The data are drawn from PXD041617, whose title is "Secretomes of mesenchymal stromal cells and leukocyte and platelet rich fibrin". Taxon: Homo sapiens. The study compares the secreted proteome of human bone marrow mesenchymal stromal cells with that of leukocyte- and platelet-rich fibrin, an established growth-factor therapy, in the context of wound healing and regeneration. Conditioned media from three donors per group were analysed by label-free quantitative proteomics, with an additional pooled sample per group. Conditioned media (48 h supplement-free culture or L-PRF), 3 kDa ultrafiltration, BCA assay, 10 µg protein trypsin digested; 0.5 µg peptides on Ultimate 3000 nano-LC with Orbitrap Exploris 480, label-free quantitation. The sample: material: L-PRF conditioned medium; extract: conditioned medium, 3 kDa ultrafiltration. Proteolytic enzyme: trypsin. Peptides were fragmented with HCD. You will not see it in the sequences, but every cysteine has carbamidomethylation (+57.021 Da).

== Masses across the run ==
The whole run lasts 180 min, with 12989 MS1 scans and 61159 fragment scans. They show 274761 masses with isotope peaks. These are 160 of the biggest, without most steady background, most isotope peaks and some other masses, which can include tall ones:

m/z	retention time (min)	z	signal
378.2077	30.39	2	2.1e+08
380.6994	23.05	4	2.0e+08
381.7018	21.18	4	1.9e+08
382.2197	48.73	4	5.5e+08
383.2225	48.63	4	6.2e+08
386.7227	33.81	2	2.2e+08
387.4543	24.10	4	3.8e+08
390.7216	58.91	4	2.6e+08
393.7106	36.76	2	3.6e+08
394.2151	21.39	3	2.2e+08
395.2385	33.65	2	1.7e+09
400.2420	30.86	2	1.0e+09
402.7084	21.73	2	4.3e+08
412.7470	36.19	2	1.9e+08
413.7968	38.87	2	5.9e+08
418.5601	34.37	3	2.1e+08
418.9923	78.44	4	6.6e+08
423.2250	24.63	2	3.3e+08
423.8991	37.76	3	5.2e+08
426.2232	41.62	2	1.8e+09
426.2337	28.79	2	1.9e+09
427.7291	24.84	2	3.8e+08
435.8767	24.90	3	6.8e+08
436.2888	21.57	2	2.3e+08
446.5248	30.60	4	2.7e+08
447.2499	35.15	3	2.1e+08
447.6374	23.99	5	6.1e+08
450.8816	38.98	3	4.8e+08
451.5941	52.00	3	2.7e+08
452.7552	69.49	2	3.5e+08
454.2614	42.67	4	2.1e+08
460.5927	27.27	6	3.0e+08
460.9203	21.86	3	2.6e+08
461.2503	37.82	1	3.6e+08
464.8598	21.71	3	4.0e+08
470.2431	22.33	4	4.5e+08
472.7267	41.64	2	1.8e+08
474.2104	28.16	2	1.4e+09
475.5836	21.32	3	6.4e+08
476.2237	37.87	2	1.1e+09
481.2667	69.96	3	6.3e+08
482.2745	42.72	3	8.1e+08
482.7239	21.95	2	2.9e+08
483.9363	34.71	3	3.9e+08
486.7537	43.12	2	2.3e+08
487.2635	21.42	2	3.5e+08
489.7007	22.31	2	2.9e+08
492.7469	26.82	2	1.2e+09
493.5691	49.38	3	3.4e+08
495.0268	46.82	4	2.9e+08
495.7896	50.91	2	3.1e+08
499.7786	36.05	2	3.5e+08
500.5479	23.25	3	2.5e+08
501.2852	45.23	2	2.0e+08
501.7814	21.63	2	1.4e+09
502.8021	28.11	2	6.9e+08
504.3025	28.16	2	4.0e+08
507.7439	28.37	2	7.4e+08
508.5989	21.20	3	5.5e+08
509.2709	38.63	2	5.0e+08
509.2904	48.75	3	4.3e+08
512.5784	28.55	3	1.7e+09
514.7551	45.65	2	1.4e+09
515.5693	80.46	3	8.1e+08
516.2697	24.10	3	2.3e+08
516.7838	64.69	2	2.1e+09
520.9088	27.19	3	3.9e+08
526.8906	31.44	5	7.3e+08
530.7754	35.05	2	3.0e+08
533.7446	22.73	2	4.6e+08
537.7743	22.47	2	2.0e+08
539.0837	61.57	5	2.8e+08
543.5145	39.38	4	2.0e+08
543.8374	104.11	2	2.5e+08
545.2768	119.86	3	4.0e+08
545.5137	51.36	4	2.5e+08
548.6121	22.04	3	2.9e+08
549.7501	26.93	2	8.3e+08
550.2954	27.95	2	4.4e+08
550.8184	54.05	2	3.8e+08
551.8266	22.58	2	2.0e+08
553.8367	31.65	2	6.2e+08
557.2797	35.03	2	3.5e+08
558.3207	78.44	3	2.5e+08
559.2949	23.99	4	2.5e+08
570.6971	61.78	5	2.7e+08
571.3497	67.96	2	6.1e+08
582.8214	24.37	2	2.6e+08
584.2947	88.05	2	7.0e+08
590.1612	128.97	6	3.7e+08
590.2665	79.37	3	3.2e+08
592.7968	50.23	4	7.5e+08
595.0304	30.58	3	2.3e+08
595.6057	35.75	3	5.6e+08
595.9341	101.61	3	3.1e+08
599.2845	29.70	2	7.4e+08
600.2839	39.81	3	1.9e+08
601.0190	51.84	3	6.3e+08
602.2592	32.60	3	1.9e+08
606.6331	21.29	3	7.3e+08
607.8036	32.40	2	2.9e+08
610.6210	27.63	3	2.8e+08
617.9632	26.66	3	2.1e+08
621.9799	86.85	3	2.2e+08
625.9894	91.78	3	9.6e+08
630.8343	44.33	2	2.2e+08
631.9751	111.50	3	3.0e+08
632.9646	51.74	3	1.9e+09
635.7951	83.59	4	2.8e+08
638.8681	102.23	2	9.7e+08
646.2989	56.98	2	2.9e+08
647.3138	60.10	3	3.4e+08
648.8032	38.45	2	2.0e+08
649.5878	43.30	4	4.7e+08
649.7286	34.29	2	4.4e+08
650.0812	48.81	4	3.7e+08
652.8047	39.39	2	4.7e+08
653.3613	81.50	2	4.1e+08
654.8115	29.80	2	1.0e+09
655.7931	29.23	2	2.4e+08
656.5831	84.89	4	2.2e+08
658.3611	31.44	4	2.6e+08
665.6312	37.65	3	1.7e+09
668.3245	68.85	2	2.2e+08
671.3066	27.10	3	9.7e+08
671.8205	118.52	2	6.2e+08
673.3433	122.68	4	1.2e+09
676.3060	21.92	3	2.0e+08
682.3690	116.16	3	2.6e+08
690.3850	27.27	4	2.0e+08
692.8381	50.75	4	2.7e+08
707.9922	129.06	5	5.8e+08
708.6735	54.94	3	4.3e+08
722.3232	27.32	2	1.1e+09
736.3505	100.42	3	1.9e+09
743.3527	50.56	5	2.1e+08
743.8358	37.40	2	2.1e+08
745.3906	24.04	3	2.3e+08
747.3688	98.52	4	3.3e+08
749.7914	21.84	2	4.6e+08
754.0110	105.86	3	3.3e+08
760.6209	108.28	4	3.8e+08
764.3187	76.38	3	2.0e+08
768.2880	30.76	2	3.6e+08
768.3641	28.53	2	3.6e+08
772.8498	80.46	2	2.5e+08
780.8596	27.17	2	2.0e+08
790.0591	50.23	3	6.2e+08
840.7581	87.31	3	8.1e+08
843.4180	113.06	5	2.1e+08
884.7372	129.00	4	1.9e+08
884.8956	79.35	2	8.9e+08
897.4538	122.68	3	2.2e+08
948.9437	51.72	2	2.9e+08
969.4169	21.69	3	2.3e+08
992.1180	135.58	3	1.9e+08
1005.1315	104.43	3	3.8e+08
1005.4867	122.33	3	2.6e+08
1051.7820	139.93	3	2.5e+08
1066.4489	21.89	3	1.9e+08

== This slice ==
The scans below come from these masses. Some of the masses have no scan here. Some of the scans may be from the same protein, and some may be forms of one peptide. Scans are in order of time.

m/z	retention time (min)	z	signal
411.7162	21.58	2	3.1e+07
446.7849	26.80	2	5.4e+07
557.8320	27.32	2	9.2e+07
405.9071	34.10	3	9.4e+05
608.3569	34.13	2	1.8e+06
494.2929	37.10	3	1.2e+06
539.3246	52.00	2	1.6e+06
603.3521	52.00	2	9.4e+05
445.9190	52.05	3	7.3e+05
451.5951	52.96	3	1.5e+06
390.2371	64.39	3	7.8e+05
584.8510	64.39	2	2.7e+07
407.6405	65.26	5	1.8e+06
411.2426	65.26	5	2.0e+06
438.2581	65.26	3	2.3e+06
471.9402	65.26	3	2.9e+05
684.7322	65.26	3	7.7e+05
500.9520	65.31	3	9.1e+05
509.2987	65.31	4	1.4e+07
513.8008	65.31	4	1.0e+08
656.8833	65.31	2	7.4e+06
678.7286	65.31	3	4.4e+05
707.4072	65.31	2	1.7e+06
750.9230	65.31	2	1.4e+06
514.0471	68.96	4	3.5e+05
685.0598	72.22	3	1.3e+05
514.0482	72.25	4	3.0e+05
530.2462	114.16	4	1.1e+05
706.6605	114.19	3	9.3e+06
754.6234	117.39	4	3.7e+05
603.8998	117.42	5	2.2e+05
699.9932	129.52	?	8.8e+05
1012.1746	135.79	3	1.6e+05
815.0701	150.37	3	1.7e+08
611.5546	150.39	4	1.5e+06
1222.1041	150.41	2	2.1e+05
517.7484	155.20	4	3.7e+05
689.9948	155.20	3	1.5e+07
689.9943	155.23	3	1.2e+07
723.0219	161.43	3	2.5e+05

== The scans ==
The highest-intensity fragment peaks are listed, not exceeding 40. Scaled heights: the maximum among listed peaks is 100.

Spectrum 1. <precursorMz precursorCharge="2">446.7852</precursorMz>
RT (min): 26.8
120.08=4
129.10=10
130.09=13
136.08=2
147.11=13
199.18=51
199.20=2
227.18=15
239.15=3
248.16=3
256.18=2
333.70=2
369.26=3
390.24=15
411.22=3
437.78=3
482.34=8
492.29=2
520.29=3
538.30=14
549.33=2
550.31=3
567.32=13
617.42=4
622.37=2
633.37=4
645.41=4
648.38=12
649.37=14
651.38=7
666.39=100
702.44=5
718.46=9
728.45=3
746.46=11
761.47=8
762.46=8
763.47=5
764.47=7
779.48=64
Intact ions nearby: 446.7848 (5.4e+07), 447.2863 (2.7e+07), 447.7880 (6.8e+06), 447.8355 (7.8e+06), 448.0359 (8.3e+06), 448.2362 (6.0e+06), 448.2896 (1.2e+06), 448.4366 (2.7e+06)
Peak assignments: y1 147.11, y2 248.16, y3 411.22, y4 567.32, y5 666.39, y5++ 333.70, y6 779.48, y6++ 390.24, b2 227.18, b4 482.34, b5 645.41, b6 746.46, y1-H2O 129.10, y1-NH3 130.09, y5-H2O 648.38, y5-NH3 649.37, y6-H2O 761.47, y6-NH3 762.46, b6-H2O 728.45, a2 199.18, a5 617.42, a6 718.46, p-H2O++ 437.78, VR internal 256.18, LVR internal 369.26, VRYT internal 520.29, Imm-Y 136.08
First choice: LLVRYTK
Confidence: 0.99
From: Albumin (ALB, P02768)

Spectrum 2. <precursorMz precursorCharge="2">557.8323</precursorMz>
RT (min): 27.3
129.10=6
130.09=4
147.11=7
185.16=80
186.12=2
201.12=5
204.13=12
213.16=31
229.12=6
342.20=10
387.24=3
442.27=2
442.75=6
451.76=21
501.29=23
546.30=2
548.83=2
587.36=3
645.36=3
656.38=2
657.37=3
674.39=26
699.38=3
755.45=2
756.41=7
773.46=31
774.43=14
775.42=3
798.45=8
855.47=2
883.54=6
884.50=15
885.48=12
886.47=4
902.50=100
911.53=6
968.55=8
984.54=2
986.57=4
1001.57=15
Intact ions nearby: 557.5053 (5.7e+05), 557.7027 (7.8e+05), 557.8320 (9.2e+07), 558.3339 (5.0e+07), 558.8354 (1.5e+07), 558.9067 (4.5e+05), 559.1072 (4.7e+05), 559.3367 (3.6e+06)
Peak assignments: y1 147.11, y2 204.13, y5 587.36, y6 674.39, y7 773.46, y7++ 387.24, y8 902.50, y8++ 451.76, y9 1001.57, y9++ 501.29, b2 213.16, b3 342.20, b7 798.45, b8 911.53, b9 968.55, y1-H2O 129.10, y1-NH3 130.09, y2-H2O 186.12, y6-H2O 656.38, y6-NH3 657.37, y7-H2O 755.45, y8-H2O 884.50, y8-NH3 885.48, y8-H2O++ 442.75, y9-NH3 984.54, a2 185.16, a8 883.54, p-H2O++ 548.83, VE-CO internal 201.12, VE internal 229.12
First choice: LVEVSRNLGK
Confidence: 0.99
From: Albumin (ALB, P02768)

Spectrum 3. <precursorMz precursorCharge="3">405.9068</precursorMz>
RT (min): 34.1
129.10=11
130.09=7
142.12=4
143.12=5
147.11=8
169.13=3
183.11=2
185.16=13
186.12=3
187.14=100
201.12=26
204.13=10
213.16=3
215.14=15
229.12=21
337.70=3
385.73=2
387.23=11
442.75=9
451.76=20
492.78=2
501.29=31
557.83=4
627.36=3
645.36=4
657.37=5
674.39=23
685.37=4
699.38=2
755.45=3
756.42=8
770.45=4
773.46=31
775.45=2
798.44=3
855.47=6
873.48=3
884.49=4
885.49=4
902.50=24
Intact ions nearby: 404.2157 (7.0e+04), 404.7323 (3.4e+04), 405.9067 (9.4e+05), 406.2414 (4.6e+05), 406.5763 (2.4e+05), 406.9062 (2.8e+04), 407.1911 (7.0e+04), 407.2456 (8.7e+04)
Compared with scan 2, this peptide measures about 101.05 Da heavier. Shared peaks include scan 2's y1, y2, y6, y7, y7++, y8, y8++ and y9++.
Peak assignments: y1 147.11, y2 204.13, y6 674.39, y6++ 337.70, y7 773.46, y7++ 387.23, y8 902.50, y8++ 451.76, y9++ 501.29, y10++ 557.83, b2 215.14, y1-H2O 129.10, y1-NH3 130.09, y2-H2O 186.12, y6-NH3 657.37, y7-H2O 755.45, y8-H2O 884.49, y8-H2O++ 442.75, y9-NH3++ 492.78, a2 187.14, LV-CO internal 185.16, VE-CO internal 201.12, LV internal 213.16, VE internal 229.12
First choice: TLVEVSRNLGK
Confidence: 0.99
From: Albumin (ALB, P02768)

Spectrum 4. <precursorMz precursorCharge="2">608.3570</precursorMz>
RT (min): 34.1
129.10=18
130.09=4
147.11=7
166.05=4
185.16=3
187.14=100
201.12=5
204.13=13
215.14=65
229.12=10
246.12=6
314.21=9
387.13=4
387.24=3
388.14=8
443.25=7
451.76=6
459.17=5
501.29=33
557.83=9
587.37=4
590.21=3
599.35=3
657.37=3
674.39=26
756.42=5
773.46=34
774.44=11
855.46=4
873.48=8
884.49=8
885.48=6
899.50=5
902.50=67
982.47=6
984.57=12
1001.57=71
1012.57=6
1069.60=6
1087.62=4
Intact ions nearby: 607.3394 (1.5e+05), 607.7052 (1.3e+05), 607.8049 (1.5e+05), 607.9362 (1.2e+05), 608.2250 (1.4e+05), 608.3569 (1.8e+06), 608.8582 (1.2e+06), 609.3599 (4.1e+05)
Same neutral mass as scan 3, at another charge and at about the same time. Shared peaks include scan 3's y2, y6, y7, y7++, y8, y8++, y9++ and y10++.
Peak assignments: y1 147.11, y2 204.13, y5 587.37, y6 674.39, y7 773.46, y7++ 387.24, y8 902.50, y8++ 451.76, y9 1001.57, y9++ 501.29, y10++ 557.83, b2 215.14, b3 314.21, b4 443.25, b8 899.50, b9 1012.57, b10 1069.60, y1-H2O 129.10, y1-NH3 130.09, y6-NH3 657.37, y8-H2O 884.49, y8-NH3 885.48, a2 187.14, p-H2O++ 599.35, VE-CO internal 201.12, VE internal 229.12
First choice: TLVEVSRNLGK
Confidence: 0.99
From: Albumin (ALB, P02768)

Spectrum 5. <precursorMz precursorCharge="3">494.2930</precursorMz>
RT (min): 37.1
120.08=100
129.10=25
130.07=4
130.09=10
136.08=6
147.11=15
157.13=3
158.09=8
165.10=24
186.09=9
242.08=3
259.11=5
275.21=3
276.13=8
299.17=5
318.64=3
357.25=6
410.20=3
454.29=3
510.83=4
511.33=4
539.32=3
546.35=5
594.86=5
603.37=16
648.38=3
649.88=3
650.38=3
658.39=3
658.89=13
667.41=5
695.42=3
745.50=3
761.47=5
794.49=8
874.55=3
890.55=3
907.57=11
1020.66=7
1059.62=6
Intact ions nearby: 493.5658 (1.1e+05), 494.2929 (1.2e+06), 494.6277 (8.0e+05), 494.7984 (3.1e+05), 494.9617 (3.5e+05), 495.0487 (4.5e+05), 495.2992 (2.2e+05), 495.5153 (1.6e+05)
Peak assignments: y1 147.11, y2 275.21, y4 539.32, y5 695.42, y6 794.49, y7 907.57, y7++ 454.29, y8 1020.66, y8++ 510.83, y9++ 546.35, y10++ 603.37, b2 276.13, y1-H2O 129.10, y1-NH3 130.09, y7-NH3 890.55, y10-NH3++ 594.86, y11-H2O++ 658.39, b2-NH3 259.11, NA-CO internal 158.09, NA internal 186.09, NAL internal 299.17, Imm-F 120.08, Imm-Y 136.08, y8++ 13C 511.33
First choice: FQNALLVRYTKK
Confidence: 0.99
From: Albumin (ALB, P02768)

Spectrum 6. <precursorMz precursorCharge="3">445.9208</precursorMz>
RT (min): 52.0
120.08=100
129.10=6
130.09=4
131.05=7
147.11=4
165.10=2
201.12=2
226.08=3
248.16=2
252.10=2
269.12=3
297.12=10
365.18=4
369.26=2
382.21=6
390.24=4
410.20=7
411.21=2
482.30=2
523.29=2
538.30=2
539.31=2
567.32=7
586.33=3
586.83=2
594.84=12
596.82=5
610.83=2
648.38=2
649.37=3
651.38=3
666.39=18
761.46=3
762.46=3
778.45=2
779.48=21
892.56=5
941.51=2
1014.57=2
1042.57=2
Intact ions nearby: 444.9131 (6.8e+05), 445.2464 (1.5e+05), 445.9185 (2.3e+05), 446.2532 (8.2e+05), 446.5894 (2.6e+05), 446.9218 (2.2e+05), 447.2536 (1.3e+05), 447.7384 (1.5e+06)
Peak assignments: y1 147.11, y2 248.16, y4 567.32, y5 666.39, y6 779.48, y6++ 390.24, y7 892.56, y8++ 482.30, y10++ 594.84, y1-H2O 129.10, y1-NH3 130.09, y5-H2O 648.38, y5-NH3 649.37, y6-H2O 761.46, y6-NH3 762.46, QN(-nh3) internal 226.08, QN(-nh3)A internal 297.12, LVR internal 369.26, QN(-nh3)AL internal 410.20, Imm-F 120.08
First choice: FQN(-nh3)ALLVRYTK
Confidence: 0.45
Other candidates: FQ(-nh3)NALLVRYTK (prob. 0.30)
From: Albumin (ALB, P02768), if the peptide is right

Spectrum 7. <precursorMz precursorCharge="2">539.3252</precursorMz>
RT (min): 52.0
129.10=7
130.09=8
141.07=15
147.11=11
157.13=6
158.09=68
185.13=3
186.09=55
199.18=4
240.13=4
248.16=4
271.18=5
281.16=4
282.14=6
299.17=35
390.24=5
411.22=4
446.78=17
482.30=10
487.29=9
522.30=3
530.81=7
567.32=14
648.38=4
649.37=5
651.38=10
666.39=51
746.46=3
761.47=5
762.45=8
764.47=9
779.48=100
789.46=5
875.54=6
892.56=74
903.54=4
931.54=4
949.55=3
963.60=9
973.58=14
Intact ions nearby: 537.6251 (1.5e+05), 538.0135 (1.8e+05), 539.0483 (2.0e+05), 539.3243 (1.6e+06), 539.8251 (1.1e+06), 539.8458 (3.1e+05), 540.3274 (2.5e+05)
Compared with scan 1, this peptide measures about 185.08 Da heavier. Recurring here: that scan's y1, y2, y3, y4, y5, y6 and y6++. Shifted by that mass: scan 1's b6 to 931.54 (b8 here).
Peak assignments: y1 147.11, y2 248.16, y3 411.22, y4 567.32, y5 666.39, y6 779.48, y6++ 390.24, y7 892.56, y7++ 446.78, y8 963.60, b2 186.09, b3 299.17, b8 931.54, y1-H2O 129.10, y1-NH3 130.09, y5-H2O 648.38, y5-NH3 649.37, y6-H2O 761.47, y6-NH3 762.45, y7-NH3 875.54, b3-H2O 281.16, b3-NH3 282.14, a2 158.09, a3 271.18, a8 903.54, p-NH3++ 530.81, AL-CO internal 157.13, AL internal 185.13
First choice: NALLVRYTK
Confidence: 0.99
From: Albumin (ALB, P02768)

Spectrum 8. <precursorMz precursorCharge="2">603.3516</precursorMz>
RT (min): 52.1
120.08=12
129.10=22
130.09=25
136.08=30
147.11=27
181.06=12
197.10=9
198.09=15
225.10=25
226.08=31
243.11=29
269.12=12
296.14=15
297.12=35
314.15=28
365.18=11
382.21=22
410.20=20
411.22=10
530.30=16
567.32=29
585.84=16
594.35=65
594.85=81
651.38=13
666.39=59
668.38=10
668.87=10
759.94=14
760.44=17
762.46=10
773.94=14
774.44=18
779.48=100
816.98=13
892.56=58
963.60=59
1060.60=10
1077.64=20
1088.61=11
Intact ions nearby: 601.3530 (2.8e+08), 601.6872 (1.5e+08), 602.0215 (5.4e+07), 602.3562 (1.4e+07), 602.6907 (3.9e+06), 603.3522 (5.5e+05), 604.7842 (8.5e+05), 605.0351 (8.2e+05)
Relative to scan 7, this peptide measures about 128.05 Da heavier. Shared peaks include that scan's y1, y3, y4, y5, y6, y7 and y8. Moved by the same mass: that scan's b2 to 314.15 (b3 here).
Peak assignments: y1 147.11, y3 411.22, y4 567.32, y5 666.39, y6 779.48, y7 892.56, y8 963.60, y9 1077.64, b2 243.11, b3 314.15, b9++ 530.30, y1-H2O 129.10, y1-NH3 130.09, b2-H2O 225.10, b2-NH3 226.08, b3-H2O 296.14, b3-NH3 297.12, b4-NH3 410.20, p-H2O++ 594.35, p-NH3++ 594.85, Imm-Y 136.08
First choice: QNALLVRYTK
Confidence: 0.99
From: Albumin (ALB, P02768)

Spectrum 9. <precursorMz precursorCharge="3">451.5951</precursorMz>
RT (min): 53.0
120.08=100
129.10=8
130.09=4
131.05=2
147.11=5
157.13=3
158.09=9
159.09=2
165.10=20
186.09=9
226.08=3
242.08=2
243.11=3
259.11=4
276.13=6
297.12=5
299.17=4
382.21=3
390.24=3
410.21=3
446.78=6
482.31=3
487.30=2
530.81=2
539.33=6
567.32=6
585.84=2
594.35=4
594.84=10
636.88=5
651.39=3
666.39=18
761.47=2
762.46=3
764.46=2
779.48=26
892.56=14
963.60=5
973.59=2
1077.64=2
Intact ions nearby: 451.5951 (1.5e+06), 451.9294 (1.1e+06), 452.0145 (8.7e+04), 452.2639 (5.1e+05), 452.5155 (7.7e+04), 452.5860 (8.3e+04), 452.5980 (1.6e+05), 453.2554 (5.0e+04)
Against scan 5, this peptide measures about 128.09 Da lighter. The peaks in common include scan 5's b2 and y1. Moved by the same mass, divided by the ion's charge: scan 5's y5 to 567.32 (y4 here), y6 to 666.39 (y5 here), y7 to 779.48 (y6 here), y7++ to 390.24 (y6++ here), y8 to 892.56 (y7 here).
Peak assignments: y1 147.11, y4 567.32, y5 666.39, y6 779.48, y6++ 390.24, y7 892.56, y7++ 446.78, y8 963.60, y8++ 482.31, y9 1077.64, y9++ 539.33, b2 276.13, y1-H2O 129.10, y1-NH3 130.09, y6-H2O 761.47, y6-NH3 762.46, y9-NH3++ 530.81, y10-H2O++ 594.35, y10-NH3++ 594.84, b2-NH3 259.11, NA-CO internal 158.09, NA internal 186.09, QN internal 243.11, NAL internal 299.17, Imm-F 120.08, NA-CO internal 13C 159.09
First choice: FQNALLVRYTK
Confidence: 0.99
From: Albumin (ALB, P02768)

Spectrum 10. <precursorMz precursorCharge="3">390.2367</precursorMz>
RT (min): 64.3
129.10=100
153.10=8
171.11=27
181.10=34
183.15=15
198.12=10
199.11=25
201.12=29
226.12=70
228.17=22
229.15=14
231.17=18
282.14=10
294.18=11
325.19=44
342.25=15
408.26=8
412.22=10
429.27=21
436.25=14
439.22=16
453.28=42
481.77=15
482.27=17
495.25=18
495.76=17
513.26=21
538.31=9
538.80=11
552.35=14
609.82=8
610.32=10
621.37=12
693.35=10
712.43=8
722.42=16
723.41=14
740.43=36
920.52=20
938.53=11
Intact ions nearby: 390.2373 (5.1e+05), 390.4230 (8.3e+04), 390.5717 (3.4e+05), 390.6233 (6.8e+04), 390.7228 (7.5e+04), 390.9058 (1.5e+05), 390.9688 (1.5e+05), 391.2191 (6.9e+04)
Peak assignments: y2 231.17, y4 429.27, b2 228.17, b4 453.28, b5 552.35, b7 740.43, b9 938.53, b4-NH3 436.25, b6-H2O 621.37, b7-H2O 722.42, b9-H2O 920.52, a7 712.43, VPQ internal 325.19, PQVS internal 412.22, PQVST internal 513.26
First choice: KVPQVSTPTLV
Confidence: 0.99
From: Albumin (ALB, P02768)

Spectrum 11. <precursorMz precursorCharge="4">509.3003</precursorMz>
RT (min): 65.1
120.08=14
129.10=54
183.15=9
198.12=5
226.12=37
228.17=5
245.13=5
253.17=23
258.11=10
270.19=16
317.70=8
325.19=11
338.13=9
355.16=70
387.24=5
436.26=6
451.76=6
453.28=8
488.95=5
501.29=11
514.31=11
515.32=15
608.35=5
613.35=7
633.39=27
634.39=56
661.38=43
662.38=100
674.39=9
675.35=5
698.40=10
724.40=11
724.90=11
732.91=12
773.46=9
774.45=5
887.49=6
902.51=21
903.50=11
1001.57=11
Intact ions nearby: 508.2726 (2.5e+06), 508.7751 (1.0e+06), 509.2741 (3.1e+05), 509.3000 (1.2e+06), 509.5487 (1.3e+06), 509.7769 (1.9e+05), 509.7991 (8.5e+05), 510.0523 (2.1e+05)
Against scan 4, the neutral mass is about 818.47 Da heavier. The peaks in common include that scan's y6, y7, y7++, y8, y8++, y9 and y9++.
Peak assignments: y6 674.39, y7 773.46, y7++ 387.24, y8 902.51, y8++ 451.76, y9 1001.57, y9++ 501.29, y11++ 608.35, y13++ 698.40, b2 228.17, b4 453.28, y1-H2O 129.10, y14-H2O++ 732.91, b4-NH3 436.26, b9-NH3 903.50
First choice: KVPQVST(-h2o)PTLVEVSRNLGK
Confidence: 0.70
Other candidates: KVPQVSTPT(-h2o)LVEVSRNLGK (prob. 0.10); KVPQVS(-h2o)TPTLVEVSRNLGK (prob. 0.05)
From: Albumin (ALB, P02768)

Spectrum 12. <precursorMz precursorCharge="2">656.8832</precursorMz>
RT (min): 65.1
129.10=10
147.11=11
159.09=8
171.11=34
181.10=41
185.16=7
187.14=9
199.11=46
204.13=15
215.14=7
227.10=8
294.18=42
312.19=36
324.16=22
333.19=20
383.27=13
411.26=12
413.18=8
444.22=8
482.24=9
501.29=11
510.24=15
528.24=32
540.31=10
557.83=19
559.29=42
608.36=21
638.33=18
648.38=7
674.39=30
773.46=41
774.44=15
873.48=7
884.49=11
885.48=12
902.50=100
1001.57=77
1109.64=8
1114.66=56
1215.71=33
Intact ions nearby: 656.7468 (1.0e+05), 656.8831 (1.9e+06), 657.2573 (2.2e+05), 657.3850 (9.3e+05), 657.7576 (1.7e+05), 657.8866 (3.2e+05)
Compared with scan 4, the neutral mass is about 97.05 Da heavier. Recurring here: scan 4's y1, y2, y6, y7, y8, y9, y9++ and y10++. Shifted by that mass: scan 4's b2 to 312.19 (b3 here), b3 to 411.26 (b4 here), b4 to 540.31 (b5 here), b9 to 1109.64 (b10 here).
Peak assignments: y1 147.11, y2 204.13, y6 674.39, y7 773.46, y8 902.50, y9 1001.57, y9++ 501.29, y10 1114.66, y10++ 557.83, y11 1215.71, y11++ 608.36, b2 199.11, b3 312.19, b4 411.26, b5 540.31, b10 1109.64, y1-H2O 129.10, y8-H2O 884.49, y8-NH3 885.48, b2-H2O 181.10, b3-H2O 294.18, a2 171.11, a4 383.27, TL-CO internal 187.14, TL internal 215.14
First choice: PTLVEVSRNLGK
Confidence: 0.99
From: Albumin (ALB, P02768)

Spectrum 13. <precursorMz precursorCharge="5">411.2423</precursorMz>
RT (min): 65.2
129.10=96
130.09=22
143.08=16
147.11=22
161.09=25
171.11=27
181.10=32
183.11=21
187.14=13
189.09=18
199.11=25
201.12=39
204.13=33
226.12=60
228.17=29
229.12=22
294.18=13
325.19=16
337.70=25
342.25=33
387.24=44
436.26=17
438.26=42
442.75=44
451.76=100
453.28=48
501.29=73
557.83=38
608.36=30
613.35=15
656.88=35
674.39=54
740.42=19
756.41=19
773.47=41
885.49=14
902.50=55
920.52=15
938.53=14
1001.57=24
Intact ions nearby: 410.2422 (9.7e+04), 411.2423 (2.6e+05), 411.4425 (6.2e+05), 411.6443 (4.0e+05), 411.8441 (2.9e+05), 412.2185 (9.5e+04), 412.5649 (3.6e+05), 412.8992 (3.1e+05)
Against scan 12, this peptide measures about 739.42 Da heavier. The peaks in common include scan 12's y2, y6, y7, y8, y9, y9++, y10++ and y11++. Shifted by that mass: that scan's b2 to 938.53 (b9 here).
Peak assignments: y1 147.11, y2 204.13, y5++ 294.18, y6 674.39, y6++ 337.70, y7 773.47, y7++ 387.24, y8 902.50, y8++ 451.76, y9 1001.57, y9++ 501.29, y10++ 557.83, y11++ 608.36, y12++ 656.88, y12+++ 438.26, b2 228.17, b4 453.28, b7 740.42, b9 938.53, y1-H2O 129.10, y1-NH3 130.09, y8-NH3 885.49, y8-H2O++ 442.75, b4-NH3 436.26, b9-H2O 920.52, ST-CO internal 161.09, LG internal 171.11, TP-H2O internal 181.10, ST internal 189.09, TP internal 199.11, VE-CO internal 201.12, PQ internal 226.12, VE internal 229.12, VPQ internal 325.19
First choice: KVPQVSTPTLVEVSRNLGK
Confidence: 0.99
From: Albumin (ALB, P02768)

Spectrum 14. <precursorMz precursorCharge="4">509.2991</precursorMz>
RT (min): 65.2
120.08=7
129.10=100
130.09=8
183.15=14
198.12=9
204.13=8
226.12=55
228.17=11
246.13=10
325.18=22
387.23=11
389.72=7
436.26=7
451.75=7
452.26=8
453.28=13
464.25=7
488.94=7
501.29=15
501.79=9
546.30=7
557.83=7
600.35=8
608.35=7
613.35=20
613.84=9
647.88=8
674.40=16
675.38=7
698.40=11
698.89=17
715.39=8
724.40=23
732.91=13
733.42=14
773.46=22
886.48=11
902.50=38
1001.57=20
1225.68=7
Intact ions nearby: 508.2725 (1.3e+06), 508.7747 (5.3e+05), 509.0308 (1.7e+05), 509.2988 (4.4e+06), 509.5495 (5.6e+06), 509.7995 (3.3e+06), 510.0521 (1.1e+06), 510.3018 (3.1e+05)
Compared with scan 13, this peptide measures about 18.01 Da lighter. Shared peaks include scan 13's y6, y7, y7++, y8, y8++, y9, y9++ and y10++. Shifted by that mass, divided by the ion's charge: that scan's y12++ to 647.88.
Peak assignments: y2 204.13, y6 674.40, y7 773.46, y7++ 387.23, y8 902.50, y8++ 451.75, y9 1001.57, y9++ 501.29, y10++ 557.83, y12++ 647.88, y13++ 698.40, b2 228.17, b4 453.28, b14++ 724.40, y1-H2O 129.10, y1-NH3 130.09, y14-H2O++ 732.91, y14-NH3++ 733.42, b4-NH3 436.26, b9-NH3++ 452.26, PQ-CO internal 198.12, PQ internal 226.12, VPQ internal 325.18, y13++ 13C 698.89
First choice: KVPQVSTPT(-h2o)LVEVSRNLGK
Confidence: 0.65
Other candidates: KVPQVST(-h2o)PTLVEVSRNLGK (prob. 0.15)
From: Albumin (ALB, P02768), if the peptide is right

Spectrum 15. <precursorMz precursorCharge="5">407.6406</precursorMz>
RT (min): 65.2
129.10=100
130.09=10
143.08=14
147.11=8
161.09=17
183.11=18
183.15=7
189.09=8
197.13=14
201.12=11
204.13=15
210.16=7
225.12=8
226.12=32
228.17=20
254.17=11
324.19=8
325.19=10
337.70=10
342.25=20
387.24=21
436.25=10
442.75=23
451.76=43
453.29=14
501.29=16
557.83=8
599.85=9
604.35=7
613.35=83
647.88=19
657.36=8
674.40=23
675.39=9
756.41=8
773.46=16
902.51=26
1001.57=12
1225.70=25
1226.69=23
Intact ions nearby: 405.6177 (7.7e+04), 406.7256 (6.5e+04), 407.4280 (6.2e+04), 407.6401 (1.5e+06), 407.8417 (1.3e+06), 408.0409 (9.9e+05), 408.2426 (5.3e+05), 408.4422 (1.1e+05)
Relative to scan 13, the neutral mass is about 18.01 Da lighter. Shared peaks include scan 13's y6++, y7, y7++, y8, y8++, y9, y9++ and y10++. Shifted by that mass, divided by the ion's charge: that scan's y12++ to 647.88.
Peak assignments: y1 147.11, y2 204.13, y6 674.40, y6++ 337.70, y7 773.46, y7++ 387.24, y8 902.51, y8++ 451.76, y9 1001.57, y9++ 501.29, y10++ 557.83, y12++ 647.88, b2 228.17, y1-H2O 129.10, y1-NH3 130.09, y6-NH3 657.36, y8-H2O++ 442.75, b2-H2O 210.16, b4-NH3 436.25, ST-CO internal 161.09, ST internal 189.09, VP internal 197.13, PQ internal 226.12, VPQ internal 325.19
First choice: KVPQVSTPT(-h2o)LVEVSRNLGK
Confidence: 0.80
From: Albumin (ALB, P02768), if the peptide is right

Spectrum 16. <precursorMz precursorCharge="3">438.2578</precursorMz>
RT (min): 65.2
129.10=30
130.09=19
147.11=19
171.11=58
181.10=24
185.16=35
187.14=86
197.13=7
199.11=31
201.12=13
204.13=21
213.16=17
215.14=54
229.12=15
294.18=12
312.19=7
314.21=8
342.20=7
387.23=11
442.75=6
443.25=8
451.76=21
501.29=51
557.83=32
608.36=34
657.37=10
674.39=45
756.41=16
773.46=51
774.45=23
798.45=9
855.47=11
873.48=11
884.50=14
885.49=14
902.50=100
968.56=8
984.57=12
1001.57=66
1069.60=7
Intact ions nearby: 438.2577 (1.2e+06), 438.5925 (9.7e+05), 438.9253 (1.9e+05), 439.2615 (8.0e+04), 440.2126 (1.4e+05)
Same neutral mass as scan 12, in a different charge state and at about the same time. The peaks in common include scan 12's y2, y6, y7, y8, y9, y9++, y10++ and y11++.
Peak assignments: y1 147.11, y2 204.13, y5++ 294.18, y6 674.39, y7 773.46, y7++ 387.23, y8 902.50, y8++ 451.76, y9 1001.57, y9++ 501.29, y10++ 557.83, y11++ 608.36, b2 199.11, b3 312.19, y1-H2O 129.10, y1-NH3 130.09, y6-NH3 657.37, y8-H2O 884.50, y8-NH3 885.49, y8-H2O++ 442.75, b2-H2O 181.10, a2 171.11, LV-CO internal 185.16, TL-CO internal 187.14, TL-H2O internal 197.13, VE-CO internal 201.12, LV internal 213.16, TL internal 215.14, VE internal 229.12, TLV internal 314.21, LVE internal 342.20, TLVE internal 443.25
First choice: PTLVEVSRNLGK
Confidence: 0.99
From: Albumin (ALB, P02768)

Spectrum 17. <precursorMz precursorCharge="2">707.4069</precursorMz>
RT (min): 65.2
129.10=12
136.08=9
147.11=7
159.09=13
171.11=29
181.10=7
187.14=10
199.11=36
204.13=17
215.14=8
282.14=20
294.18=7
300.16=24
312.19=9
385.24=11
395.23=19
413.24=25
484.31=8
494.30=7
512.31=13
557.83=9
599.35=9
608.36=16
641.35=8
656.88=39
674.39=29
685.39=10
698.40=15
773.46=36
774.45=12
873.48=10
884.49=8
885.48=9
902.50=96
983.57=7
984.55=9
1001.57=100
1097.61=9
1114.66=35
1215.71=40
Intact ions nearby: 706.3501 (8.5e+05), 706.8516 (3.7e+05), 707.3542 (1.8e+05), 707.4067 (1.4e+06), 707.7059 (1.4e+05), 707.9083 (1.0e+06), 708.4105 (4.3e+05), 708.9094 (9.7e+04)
Against scan 12, the neutral mass is about 101.05 Da heavier. The two peak together, so the shorter may have broken off the longer in the ion source. The peaks in common include scan 12's y6, y7, y8, y9, y10, y10++, y11 and y11++. Moved by the same mass: scan 12's b2 to 300.16 (b3 here), b3 to 413.24 (b4 here), b4 to 512.31 (b5 here), b5 to 641.35 (b6 here).
Peak assignments: y1 147.11, y2 204.13, y6 674.39, y7 773.46, y8 902.50, y9 1001.57, y10 1114.66, y10++ 557.83, y11 1215.71, y11++ 608.36, y12++ 656.88, b2 199.11, b3 300.16, b4 413.24, b5 512.31, b6 641.35, y1-H2O 129.10, y8-H2O 884.49, y8-NH3 885.48, y9-NH3 984.55, y11-H2O++ 599.35, b2-H2O 181.10, b3-H2O 282.14, b4-H2O 395.23, b5-H2O 494.30, a2 171.11, a4 385.24, a5 484.31, p-H2O++ 698.40, TL-CO internal 187.14, TL internal 215.14, PTL-H2O internal 294.18, PTL internal 312.19
First choice: TPTLVEVSRNLGK
Confidence: 0.99
From: Albumin (ALB, P02768)

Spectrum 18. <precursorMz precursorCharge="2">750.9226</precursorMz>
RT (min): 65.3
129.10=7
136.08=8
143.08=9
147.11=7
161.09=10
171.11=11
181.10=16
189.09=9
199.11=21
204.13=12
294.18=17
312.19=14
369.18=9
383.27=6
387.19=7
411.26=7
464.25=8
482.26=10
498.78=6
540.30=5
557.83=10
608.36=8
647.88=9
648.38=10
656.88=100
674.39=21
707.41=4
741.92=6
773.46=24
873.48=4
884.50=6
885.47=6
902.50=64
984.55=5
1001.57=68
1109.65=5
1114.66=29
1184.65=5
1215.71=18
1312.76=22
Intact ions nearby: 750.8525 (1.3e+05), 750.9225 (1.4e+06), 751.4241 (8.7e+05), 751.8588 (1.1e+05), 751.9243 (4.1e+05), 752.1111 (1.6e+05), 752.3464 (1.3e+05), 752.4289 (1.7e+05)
Relative to scan 17, the neutral mass is about 87.03 Da heavier. The two peak together, so the shorter may have broken off the longer in the ion source. The peaks in common include scan 17's y7, y8, y9, y10, y10++, y11, y11++ and y12++. Shifted by that mass: that scan's b3 to 387.19 (b4 here).
Peak assignments: y1 147.11, y2 204.13, y6 674.39, y7 773.46, y8 902.50, y9 1001.57, y10 1114.66, y10++ 557.83, y11 1215.71, y11++ 608.36, y12 1312.76, y12++ 656.88, y13++ 707.41, b2 189.09, b4 387.19, y1-H2O 129.10, y8-H2O 884.50, y8-NH3 885.47, y9-NH3 984.55, y12-H2O++ 647.88, y12-NH3++ 648.38, b4-H2O 369.18, b5-H2O 482.26, a2 161.09, p-H2O++ 741.92, LG internal 171.11, TP-H2O internal 181.10, TP internal 199.11, PTL-H2O internal 294.18, PTL internal 312.19, PTLV internal 411.26, PTLVE internal 540.30
First choice: STPTLVEVSRNLGK
Confidence: 0.99
From: Albumin (ALB, P02768)

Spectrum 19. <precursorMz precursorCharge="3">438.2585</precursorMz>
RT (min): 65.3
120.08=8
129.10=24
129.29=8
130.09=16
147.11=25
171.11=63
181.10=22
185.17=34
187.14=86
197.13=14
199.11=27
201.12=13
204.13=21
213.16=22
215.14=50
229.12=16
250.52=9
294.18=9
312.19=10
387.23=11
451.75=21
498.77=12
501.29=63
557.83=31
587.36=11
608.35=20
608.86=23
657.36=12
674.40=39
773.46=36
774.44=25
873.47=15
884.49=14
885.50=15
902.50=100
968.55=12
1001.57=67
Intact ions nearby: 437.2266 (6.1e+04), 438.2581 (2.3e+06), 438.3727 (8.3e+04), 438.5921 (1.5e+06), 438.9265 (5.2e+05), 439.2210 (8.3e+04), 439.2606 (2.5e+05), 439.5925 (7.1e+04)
Same neutral mass as scan 12, at another charge and at about the same time. Shared peaks include scan 12's y2, y6, y7, y8, y9, y9++, y10++ and y11++.
Peak assignments: y1 147.11, y2 204.13, y5 587.36, y5++ 294.18, y6 674.40, y7 773.46, y7++ 387.23, y8 902.50, y8++ 451.75, y9 1001.57, y9++ 501.29, y10++ 557.83, y11++ 608.35, b2 199.11, b3 312.19, b9++ 498.77, y1-H2O 129.10, y1-NH3 130.09, y6-NH3 657.36, y8-H2O 884.49, b2-H2O 181.10, a2 171.11, LV-CO internal 185.17, TL-CO internal 187.14, TL-H2O internal 197.13, VE-CO internal 201.12, LV internal 213.16, TL internal 215.14, VE internal 229.12
First choice: PTLVEVSRNLGK
Confidence: 0.99
From: Albumin (ALB, P02768)

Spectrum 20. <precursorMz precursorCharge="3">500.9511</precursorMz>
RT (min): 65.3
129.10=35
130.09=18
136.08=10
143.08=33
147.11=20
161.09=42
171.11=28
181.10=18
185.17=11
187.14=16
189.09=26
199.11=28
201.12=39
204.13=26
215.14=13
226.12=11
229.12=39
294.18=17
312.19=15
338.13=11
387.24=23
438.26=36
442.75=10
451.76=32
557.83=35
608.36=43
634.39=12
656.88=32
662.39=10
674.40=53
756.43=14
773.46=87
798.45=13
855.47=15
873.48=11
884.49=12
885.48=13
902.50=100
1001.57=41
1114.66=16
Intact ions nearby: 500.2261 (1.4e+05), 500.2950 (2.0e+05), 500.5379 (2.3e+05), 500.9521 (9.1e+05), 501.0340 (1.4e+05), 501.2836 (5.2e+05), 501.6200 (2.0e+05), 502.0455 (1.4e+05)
The same neutral mass as scan 18, at another charge and at about the same time. The peaks in common include that scan's y6, y7, y8, y9, y10, y10++, y11++ and y12++.
Peak assignments: y1 147.11, y2 204.13, y5++ 294.18, y6 674.40, y7 773.46, y7++ 387.24, y8 902.50, y8++ 451.76, y9 1001.57, y10 1114.66, y10++ 557.83, y11++ 608.36, y12++ 656.88, y12+++ 438.26, b2 189.09, y1-H2O 129.10, y1-NH3 130.09, y8-H2O 884.49, y8-NH3 885.48, y8-H2O++ 442.75, a2 161.09, LG internal 171.11, TP-H2O internal 181.10, TL-CO internal 187.14, TP internal 199.11, VE-CO internal 201.12, TL internal 215.14, VE internal 229.12, PTL internal 312.19
First choice: STPTLVEVSRNLGK
Confidence: 0.99
From: Albumin (ALB, P02768)

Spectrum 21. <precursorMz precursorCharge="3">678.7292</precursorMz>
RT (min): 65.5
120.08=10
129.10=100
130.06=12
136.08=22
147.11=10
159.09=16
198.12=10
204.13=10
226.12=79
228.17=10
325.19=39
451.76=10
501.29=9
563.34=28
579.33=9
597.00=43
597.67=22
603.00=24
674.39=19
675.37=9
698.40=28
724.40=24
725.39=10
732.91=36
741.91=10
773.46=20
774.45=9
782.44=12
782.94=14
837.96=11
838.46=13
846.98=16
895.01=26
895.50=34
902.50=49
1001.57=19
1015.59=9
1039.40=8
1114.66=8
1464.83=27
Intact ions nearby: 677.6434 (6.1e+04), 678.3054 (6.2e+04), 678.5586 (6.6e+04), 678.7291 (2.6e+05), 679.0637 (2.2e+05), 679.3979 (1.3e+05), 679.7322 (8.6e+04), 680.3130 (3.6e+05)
Peak assignments: y1 147.11, y2 204.13, y6 674.39, y7 773.46, y8 902.50, y8++ 451.76, y9 1001.57, y9++ 501.29, y10 1114.66, y13++ 698.40, y14++ 741.91, b2 228.17, b14++ 724.40, y1-H2O 129.10, y14-H2O++ 732.91, y15-H2O++ 782.44, y17-NH3++ 895.50, b10-H2O 1015.59, PQ-CO internal 198.12, PQ internal 226.12, VPQ internal 325.19, y15-H2O++ 13C 782.94
First choice: KVPQVST(-h2o)PTLVEVSRNLGK
Confidence: 0.45
Other candidates: KVPQVSTPT(-h2o)LVEVSRNLGK (prob. 0.45)
From: Albumin (ALB, P02768)

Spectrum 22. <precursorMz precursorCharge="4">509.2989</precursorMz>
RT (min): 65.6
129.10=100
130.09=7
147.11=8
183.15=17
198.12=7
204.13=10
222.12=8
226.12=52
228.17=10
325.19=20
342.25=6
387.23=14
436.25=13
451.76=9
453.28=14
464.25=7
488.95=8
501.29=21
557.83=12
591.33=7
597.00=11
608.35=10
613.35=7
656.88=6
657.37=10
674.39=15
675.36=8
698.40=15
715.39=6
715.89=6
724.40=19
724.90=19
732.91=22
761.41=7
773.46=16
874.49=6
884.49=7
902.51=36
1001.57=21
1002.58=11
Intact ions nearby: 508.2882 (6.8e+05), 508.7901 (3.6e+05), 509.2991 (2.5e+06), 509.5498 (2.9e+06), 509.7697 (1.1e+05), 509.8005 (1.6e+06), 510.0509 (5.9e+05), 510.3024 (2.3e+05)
Against scan 13, this peptide measures about 18.01 Da lighter. The peaks in common include scan 13's y7++, y8, y8++, y9, y9++, y10++, y11++ and y12++.
Peak assignments: y1 147.11, y2 204.13, y6 674.39, y7 773.46, y7++ 387.23, y8 902.51, y8++ 451.76, y9 1001.57, y9++ 501.29, y10++ 557.83, y11++ 608.35, y12++ 656.88, y13++ 698.40, b2 228.17, b4 453.28, b14++ 724.40, y1-H2O 129.10, y1-NH3 130.09, y6-NH3 657.37, y8-H2O 884.49, y14-H2O++ 732.91, b4-NH3 436.25, b14-NH3++ 715.89, PQ-CO internal 198.12, PQ internal 226.12, VPQ internal 325.19, b14++ 13C 724.90
First choice: KVPQVST(-h2o)PTLVEVSRNLGK
Confidence: 0.85
From: Albumin (ALB, P02768)

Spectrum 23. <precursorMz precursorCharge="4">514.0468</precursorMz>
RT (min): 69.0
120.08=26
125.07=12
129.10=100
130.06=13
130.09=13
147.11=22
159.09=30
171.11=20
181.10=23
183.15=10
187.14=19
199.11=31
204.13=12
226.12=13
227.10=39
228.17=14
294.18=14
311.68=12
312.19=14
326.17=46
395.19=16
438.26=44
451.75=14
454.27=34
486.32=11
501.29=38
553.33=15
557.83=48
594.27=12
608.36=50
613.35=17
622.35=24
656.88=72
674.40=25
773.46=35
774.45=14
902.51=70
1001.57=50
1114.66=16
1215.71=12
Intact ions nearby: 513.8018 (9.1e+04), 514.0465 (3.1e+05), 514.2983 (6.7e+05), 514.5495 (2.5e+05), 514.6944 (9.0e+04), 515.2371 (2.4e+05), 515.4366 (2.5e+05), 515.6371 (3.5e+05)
Against scan 13, the neutral mass is about 0.98 Da heavier. Recurring here: scan 13's y8, y8++, y9, y9++, y10++, y11++, y12++ and y12+++. Shifted by that mass: that scan's b4 to 454.27.
Peak assignments: y1 147.11, y2 204.13, y5++ 294.18, y6 674.40, y7 773.46, y8 902.51, y8++ 451.75, y9 1001.57, y9++ 501.29, y10 1114.66, y10++ 557.83, y11 1215.71, y11++ 608.36, y12++ 656.88, y12+++ 438.26, b2 228.17, b4 454.27, b5 553.33, y1-H2O 129.10, y1-NH3 130.09, b6-H2O 622.35, b6-H2O++ 311.68, LG internal 171.11, TP-H2O internal 181.10, TP internal 199.11, PQ(deam) internal 227.10, VPQ(deam) internal 326.17
First choice: KVPQ(deam)VSTPTLVEVSRNLGK
Confidence: 0.95
From: Albumin (ALB, P02768)

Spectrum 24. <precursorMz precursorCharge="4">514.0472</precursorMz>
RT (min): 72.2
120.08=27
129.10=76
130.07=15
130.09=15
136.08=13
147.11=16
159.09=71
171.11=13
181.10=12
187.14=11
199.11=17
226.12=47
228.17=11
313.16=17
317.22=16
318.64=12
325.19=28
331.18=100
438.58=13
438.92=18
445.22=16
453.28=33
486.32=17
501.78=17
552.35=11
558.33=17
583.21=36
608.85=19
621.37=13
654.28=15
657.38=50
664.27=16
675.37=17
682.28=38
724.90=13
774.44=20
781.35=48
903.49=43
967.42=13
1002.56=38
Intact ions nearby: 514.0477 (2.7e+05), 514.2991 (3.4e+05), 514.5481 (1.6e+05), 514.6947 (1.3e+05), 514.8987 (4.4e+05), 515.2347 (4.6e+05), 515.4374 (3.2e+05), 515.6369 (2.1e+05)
Relative to scan 13, the neutral mass is about 0.98 Da heavier. Recurring here: that scan's b2, b4 and y1. Shifted by that mass, divided by the ion's charge: scan 13's y6 to 675.37, y7 to 774.44, y8 to 903.49, y9 to 1002.56, y9++ to 501.78.
Peak assignments: y1 147.11, y3 317.22, y6 675.37, y7 774.44, y8 903.49, y9 1002.56, y9++ 501.78, y10++ 558.33, y11++ 608.85, y12++ 657.38, y12+++ 438.58, b2 228.17, b4 453.28, b5 552.35, y1-H2O 129.10, y1-NH3 130.09, b6-H2O 621.37, b14-NH3++ 724.90, VPQ internal 325.19, y12+++ 13C 438.92
First choice: KVPQVSTPTLVEVSRN(deam)LGK
Confidence: 0.95
From: Albumin (ALB, P02768)

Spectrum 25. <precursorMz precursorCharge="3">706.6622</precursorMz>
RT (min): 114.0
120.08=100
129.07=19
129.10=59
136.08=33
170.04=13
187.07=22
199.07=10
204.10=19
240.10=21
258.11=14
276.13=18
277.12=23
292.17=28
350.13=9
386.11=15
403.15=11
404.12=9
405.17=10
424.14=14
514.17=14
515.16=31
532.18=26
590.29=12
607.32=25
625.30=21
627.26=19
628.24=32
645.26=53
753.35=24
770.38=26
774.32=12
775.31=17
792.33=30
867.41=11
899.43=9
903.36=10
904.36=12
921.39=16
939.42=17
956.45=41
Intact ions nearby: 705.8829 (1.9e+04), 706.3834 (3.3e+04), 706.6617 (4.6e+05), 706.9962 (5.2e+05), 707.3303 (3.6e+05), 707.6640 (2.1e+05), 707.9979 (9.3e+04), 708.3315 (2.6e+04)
Peak assignments: y2 204.10, y5 607.32, y6 770.38, y7 899.43, y8 956.45, b4 532.18, b5 645.26, b6 792.33, b7 921.39, y2-NH3 187.07, y5-NH3 590.29, y6-NH3 753.35, y8-NH3 939.42, b3-NH3 386.11, b4-H2O 514.17, b4-NH3 515.16, b5-H2O 627.26, b5-NH3 628.24, b6-H2O 774.32, b6-NH3 775.31, b7-H2O 903.36, EQ-H2O internal 240.10, EQ internal 258.11, FQ internal 276.13, FE internal 277.12, YK internal 292.17, GEY internal 350.13, NCE internal 404.12, FEQ internal 405.17, Imm-F 120.08, Imm-Y 136.08
First choice: QNCELFEQLGEYKFQNA
Confidence: 0.99
From: Albumin (ALB, P02768)

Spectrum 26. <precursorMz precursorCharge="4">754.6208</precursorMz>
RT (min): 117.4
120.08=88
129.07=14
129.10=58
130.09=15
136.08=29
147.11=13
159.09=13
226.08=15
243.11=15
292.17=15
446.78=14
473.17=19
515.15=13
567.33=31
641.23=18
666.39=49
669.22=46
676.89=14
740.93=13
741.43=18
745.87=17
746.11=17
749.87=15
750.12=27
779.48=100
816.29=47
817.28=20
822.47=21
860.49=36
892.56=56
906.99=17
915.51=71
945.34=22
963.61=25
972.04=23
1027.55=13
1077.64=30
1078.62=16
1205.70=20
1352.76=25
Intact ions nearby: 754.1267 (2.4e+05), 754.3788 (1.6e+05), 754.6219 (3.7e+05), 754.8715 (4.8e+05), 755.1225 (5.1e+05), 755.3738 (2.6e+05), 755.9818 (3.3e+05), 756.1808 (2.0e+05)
Compared with scan 9, this peptide measures about 1662.69 Da heavier. Shared peaks include that scan's y1, y4, y5, y6, y7, y7++, y8 and y9.
Peak assignments: y1 147.11, y4 567.33, y5 666.39, y6 779.48, y7 892.56, y7++ 446.78, y8 963.61, y9 1077.64, y10 1205.70, y11 1352.76, y11++ 676.89, y12++ 740.93, y13++ 822.47, y15++ 915.51, y16++ 972.04, b2 243.11, b5 669.22, b6 816.29, b7 945.34, y1-H2O 129.10, y1-NH3 130.09, y15-NH3++ 906.99, y17-NH3++ 1027.55, b2-NH3 226.08, a5 641.23, p-H2O++++ 750.12, YK internal 292.17, Imm-F 120.08, Imm-Y 136.08, y12++ 13C 741.43
First choice: QNCELFEQLGEYKFQNALLVRYTK + an aluminium ion in place of three protons (+23.958 Da) (site open)
Confidence: 0.90
From: Albumin (ALB, P02768)

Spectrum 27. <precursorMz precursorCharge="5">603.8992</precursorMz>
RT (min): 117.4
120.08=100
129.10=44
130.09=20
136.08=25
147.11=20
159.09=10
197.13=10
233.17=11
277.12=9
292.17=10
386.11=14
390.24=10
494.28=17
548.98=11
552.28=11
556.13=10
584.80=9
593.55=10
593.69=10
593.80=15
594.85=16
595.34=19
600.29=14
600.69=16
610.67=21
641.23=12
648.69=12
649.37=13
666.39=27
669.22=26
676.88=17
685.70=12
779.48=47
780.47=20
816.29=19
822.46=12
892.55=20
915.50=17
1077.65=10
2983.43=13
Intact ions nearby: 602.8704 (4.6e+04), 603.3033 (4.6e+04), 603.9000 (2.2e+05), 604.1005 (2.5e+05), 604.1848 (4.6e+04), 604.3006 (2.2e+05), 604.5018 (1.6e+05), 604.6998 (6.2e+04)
Peak assignments: y1 147.11, y5 666.39, y6 779.48, y6++ 390.24, y7 892.55, y9 1077.65, y11++ 676.88, y13++ 822.46, y15++ 915.50, y15+++ 610.67, b4 556.13, b5 669.22, b6 816.29, y1-H2O 129.10, y1-NH3 130.09, y5-NH3 649.37, y10-NH3++ 594.85, b3-NH3 386.11, a5 641.23, p-H2O^5 600.29, FE internal 277.12, YK internal 292.17, Imm-F 120.08, Imm-Y 136.08, y10-NH3++ 13C 595.34
First choice: QNCELFEQLGEYKFQNALLVRYTK with an aluminium ion in place of three protons (+23.958 Da) (unlocalised)
Confidence: 0.40
From: Albumin (ALB, P02768), if the peptide is right

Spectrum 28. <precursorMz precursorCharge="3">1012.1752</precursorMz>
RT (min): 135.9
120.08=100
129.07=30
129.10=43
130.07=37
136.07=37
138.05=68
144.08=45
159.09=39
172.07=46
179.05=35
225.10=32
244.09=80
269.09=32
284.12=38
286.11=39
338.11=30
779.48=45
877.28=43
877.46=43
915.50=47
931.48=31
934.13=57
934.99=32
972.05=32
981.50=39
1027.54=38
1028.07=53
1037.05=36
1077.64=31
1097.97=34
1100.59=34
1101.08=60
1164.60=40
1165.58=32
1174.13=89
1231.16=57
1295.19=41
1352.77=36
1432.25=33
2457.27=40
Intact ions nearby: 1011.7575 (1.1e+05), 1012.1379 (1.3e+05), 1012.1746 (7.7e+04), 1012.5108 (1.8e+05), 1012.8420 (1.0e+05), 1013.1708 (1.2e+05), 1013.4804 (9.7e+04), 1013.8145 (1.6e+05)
Peak assignments: y6 779.48, y9 1077.64, y11 1352.77, y15++ 915.50, y16++ 972.05, y18++ 1100.59, y19++ 1174.13, y21++ 1295.19, b1 172.07, b2 286.11, y1-H2O 129.10, y17-NH3++ 1027.54, b2-NH3 269.09, a1 144.08, Imm-F 120.08, Imm-Y 136.07
First choice: (carb)-QNCELFEQLGEYKFQNALLVRYTK
Confidence: 0.35
From: Albumin (ALB, P02768), if the peptide is right

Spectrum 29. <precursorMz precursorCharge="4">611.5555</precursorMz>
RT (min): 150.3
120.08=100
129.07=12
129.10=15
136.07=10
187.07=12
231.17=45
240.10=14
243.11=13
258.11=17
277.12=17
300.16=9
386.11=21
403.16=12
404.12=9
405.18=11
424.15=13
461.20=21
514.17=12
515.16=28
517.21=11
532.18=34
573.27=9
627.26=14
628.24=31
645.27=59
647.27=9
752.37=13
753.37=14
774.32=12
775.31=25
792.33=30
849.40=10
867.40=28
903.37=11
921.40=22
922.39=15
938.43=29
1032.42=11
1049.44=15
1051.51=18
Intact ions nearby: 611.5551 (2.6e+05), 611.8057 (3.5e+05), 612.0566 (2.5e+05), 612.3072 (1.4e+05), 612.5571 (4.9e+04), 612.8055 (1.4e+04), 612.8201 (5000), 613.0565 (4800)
Compared with scan 25, this peptide measures about 325.23 Da heavier. Shared peaks include scan 25's b4, b5 and b6.
Peak assignments: y2 231.17, b2 243.11, b4 532.18, b5 645.27, b6 792.33, b8 1049.44, b3-NH3 386.11, b4-H2O 514.17, b4-NH3 515.16, b5-H2O 627.26, b5-NH3 628.24, b6-H2O 774.32, b6-NH3 775.31, b7-H2O 903.37, GE internal 187.07, EQ-H2O internal 240.10, EQ internal 258.11, FE internal 277.12, LGE internal 300.16, NCE internal 404.12, FEQ internal 405.18, NCEL internal 517.21, Imm-F 120.08, Imm-Y 136.07
First choice: QNCELFEQLGEYKFQNALLV
Confidence: 0.90
From: Albumin (ALB, P02768)

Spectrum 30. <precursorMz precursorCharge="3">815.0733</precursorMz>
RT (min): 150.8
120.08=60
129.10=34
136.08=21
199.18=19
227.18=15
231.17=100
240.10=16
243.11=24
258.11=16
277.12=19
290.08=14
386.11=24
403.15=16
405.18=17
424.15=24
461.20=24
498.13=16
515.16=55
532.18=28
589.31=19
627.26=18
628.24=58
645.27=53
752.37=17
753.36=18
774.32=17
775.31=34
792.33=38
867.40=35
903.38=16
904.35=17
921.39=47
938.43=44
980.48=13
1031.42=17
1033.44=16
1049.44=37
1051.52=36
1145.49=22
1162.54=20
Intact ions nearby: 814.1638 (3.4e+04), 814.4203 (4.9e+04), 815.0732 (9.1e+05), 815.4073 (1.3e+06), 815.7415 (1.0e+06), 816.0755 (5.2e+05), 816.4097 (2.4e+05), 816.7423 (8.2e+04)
Same neutral mass as scan 29, in a different charge state. Shared peaks include that scan's b2, b4, b5, b6, b8 and y2.
Peak assignments: y2 231.17, b2 243.11, b4 532.18, b5 645.27, b6 792.33, b8 1049.44, b3-NH3 386.11, b4-NH3 515.16, b5-H2O 627.26, b5-NH3 628.24, b6-H2O 774.32, b6-NH3 775.31, b7-H2O 903.38, b7-NH3 904.35, b8-H2O 1031.42, b9-NH3 1145.49, LL-CO internal 199.18, LL internal 227.18, EQ-H2O internal 240.10, EQ internal 258.11, FE internal 277.12, CE internal 290.08, FEQ internal 405.18, Imm-F 120.08, Imm-Y 136.08
First choice: QNCELFEQLGEYKFQNALLV
Confidence: 0.90
From: Albumin (ALB, P02768)

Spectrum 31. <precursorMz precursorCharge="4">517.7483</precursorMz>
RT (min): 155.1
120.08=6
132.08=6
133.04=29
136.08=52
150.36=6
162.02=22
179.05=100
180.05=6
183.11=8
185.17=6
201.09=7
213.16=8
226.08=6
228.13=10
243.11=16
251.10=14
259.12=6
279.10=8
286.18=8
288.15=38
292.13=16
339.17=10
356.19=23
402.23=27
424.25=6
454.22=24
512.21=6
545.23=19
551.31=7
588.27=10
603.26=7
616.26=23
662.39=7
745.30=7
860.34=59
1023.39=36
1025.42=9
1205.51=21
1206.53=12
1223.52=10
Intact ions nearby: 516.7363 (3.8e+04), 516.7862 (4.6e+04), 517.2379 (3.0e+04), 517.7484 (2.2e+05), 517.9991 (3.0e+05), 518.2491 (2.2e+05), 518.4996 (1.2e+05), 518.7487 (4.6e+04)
Peak assignments: y1 179.05, y2 292.13, b2 288.15, b4 545.23, b5 616.26, b6 745.30, b7 860.34, b8 1023.39, b8++ 512.21, b10 1223.52, b10-H2O 1205.51, b10-H2O++ 603.26, a5 588.27, VL-CO internal 185.17, AE internal 201.09, VL internal 213.16, LN internal 228.13, NQ internal 243.11, DY-CO internal 251.10, DY internal 279.10, SVV internal 286.18, LNQ internal 356.19, Imm-C(cam) 133.04, Imm-Y 136.08
First choice: RMPCAEDYLSVVLNQLC
Confidence: 0.99
From: Albumin (ALB, P02768)

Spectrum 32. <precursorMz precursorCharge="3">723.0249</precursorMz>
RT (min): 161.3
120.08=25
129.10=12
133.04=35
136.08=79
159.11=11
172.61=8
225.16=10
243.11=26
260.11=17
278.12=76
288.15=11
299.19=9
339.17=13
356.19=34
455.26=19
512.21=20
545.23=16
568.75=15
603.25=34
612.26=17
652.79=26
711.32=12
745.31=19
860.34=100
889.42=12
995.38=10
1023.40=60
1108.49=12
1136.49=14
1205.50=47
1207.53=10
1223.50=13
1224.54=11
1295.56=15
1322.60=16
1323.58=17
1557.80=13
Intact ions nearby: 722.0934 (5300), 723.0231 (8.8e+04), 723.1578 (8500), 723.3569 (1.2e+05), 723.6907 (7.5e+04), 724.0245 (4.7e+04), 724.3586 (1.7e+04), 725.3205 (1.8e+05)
Against scan 31, the neutral mass is about 99.09 Da heavier. The peaks in common include that scan's b2, b4, b6, b7, b8, b8++ and b10.
Peak assignments: y2 278.12, b2 288.15, b4 545.23, b6 745.31, b7 860.34, b8 1023.40, b8++ 512.21, b9 1136.49, b9++ 568.75, b10 1223.50, b10++ 612.26, b11 1322.60, b12++ 711.32, y2-H2O 260.11, b10-H2O 1205.50, b10-H2O++ 603.25, b11-H2O++ 652.79, a9 1108.49, NQ internal 243.11, LNQ internal 356.19, VLNQ internal 455.26, Imm-C(cam) 133.04, Imm-Y 136.08
First choice: RMPCAEDYLSVVLNQLCV
Confidence: 0.90
From: Albumin (ALB, P02768)

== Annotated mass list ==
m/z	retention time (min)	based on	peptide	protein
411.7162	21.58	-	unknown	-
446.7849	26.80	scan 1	LLVRYTK	ALB
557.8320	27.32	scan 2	LVEVSRNLGK	ALB
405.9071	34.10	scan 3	TLVEVSRNLGK	ALB
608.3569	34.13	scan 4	TLVEVSRNLGK	ALB
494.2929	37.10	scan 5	FQNALLVRYTKK	ALB
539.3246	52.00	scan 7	NALLVRYTK	ALB
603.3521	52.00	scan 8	QNALLVRYTK	ALB
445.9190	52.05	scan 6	FQN(-nh3)ALLVRYTK (only a guess)	ALB, if the peptide is right
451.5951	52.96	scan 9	FQNALLVRYTK	ALB
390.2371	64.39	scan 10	KVPQVSTPTLV	ALB
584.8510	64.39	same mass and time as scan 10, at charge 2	KVPQVSTPTLV	ALB
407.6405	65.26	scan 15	KVPQVSTPT(-h2o)LVEVSRNLGK (uncertain)	ALB, if the peptide is right
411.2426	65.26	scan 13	KVPQVSTPTLVEVSRNLGK	ALB
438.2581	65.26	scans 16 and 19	PTLVEVSRNLGK	ALB
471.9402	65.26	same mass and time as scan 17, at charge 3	TPTLVEVSRNLGK	ALB
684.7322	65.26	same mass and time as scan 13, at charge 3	KVPQVSTPTLVEVSRNLGK	ALB
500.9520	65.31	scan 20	STPTLVEVSRNLGK	ALB
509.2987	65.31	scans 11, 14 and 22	KVPQVST(-h2o)PTLVEVSRNLGK	ALB
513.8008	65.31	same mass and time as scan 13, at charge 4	KVPQVSTPTLVEVSRNLGK	ALB
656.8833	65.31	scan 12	PTLVEVSRNLGK	ALB
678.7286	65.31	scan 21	KVPQVST(-h2o)PTLVEVSRNLGK (site uncertain)	ALB
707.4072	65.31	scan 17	TPTLVEVSRNLGK	ALB
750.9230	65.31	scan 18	STPTLVEVSRNLGK	ALB
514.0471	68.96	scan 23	KVPQ(deam)VSTPTLVEVSRNLGK	ALB
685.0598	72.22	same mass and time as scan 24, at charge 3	KVPQVSTPTLVEVSRN(deam)LGK	ALB
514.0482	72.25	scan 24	KVPQVSTPTLVEVSRN(deam)LGK	ALB
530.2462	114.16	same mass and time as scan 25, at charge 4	QNCELFEQLGEYKFQNA	ALB
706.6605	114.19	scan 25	QNCELFEQLGEYKFQNA	ALB
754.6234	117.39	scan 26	QNCELFEQLGEYKFQNALLVRYTK and an aluminium ion in place of three protons (+23.958 Da), position not fixed by the fragments	ALB
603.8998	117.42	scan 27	QNCELFEQLGEYKFQNALLVRYTK, carrying an aluminium ion in place of three protons (+23.958 Da) at an undetermined site (only a guess)	ALB, if the peptide is right
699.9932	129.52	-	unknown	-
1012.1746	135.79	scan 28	(carb)-QNCELFEQLGEYKFQNALLVRYTK (only a guess)	ALB, if the peptide is right
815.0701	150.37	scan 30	QNCELFEQLGEYKFQNALLV	ALB
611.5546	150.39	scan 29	QNCELFEQLGEYKFQNALLV	ALB
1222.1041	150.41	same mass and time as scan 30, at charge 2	QNCELFEQLGEYKFQNALLV	ALB
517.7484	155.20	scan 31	RMPCAEDYLSVVLNQLC	ALB
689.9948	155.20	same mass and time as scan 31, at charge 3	RMPCAEDYLSVVLNQLC	ALB
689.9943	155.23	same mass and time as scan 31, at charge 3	RMPCAEDYLSVVLNQLC	ALB
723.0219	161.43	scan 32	RMPCAEDYLSVVLNQLCV	ALB

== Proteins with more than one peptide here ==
- Scans 1, 2, 3, 4, 5, 7, 8, 9, 10, 11, 12, 13, 16, 17, 18, 19, 20, 21, 22, 23, 24, 25, 26, 29, 30, 31 and 32: 17 peptides of Albumin (ALB, P02768). These scans cover residues 414-456 and 469-486 of its 609 residues. Scans 6, 14, 15, 27 and 28 may belong here too.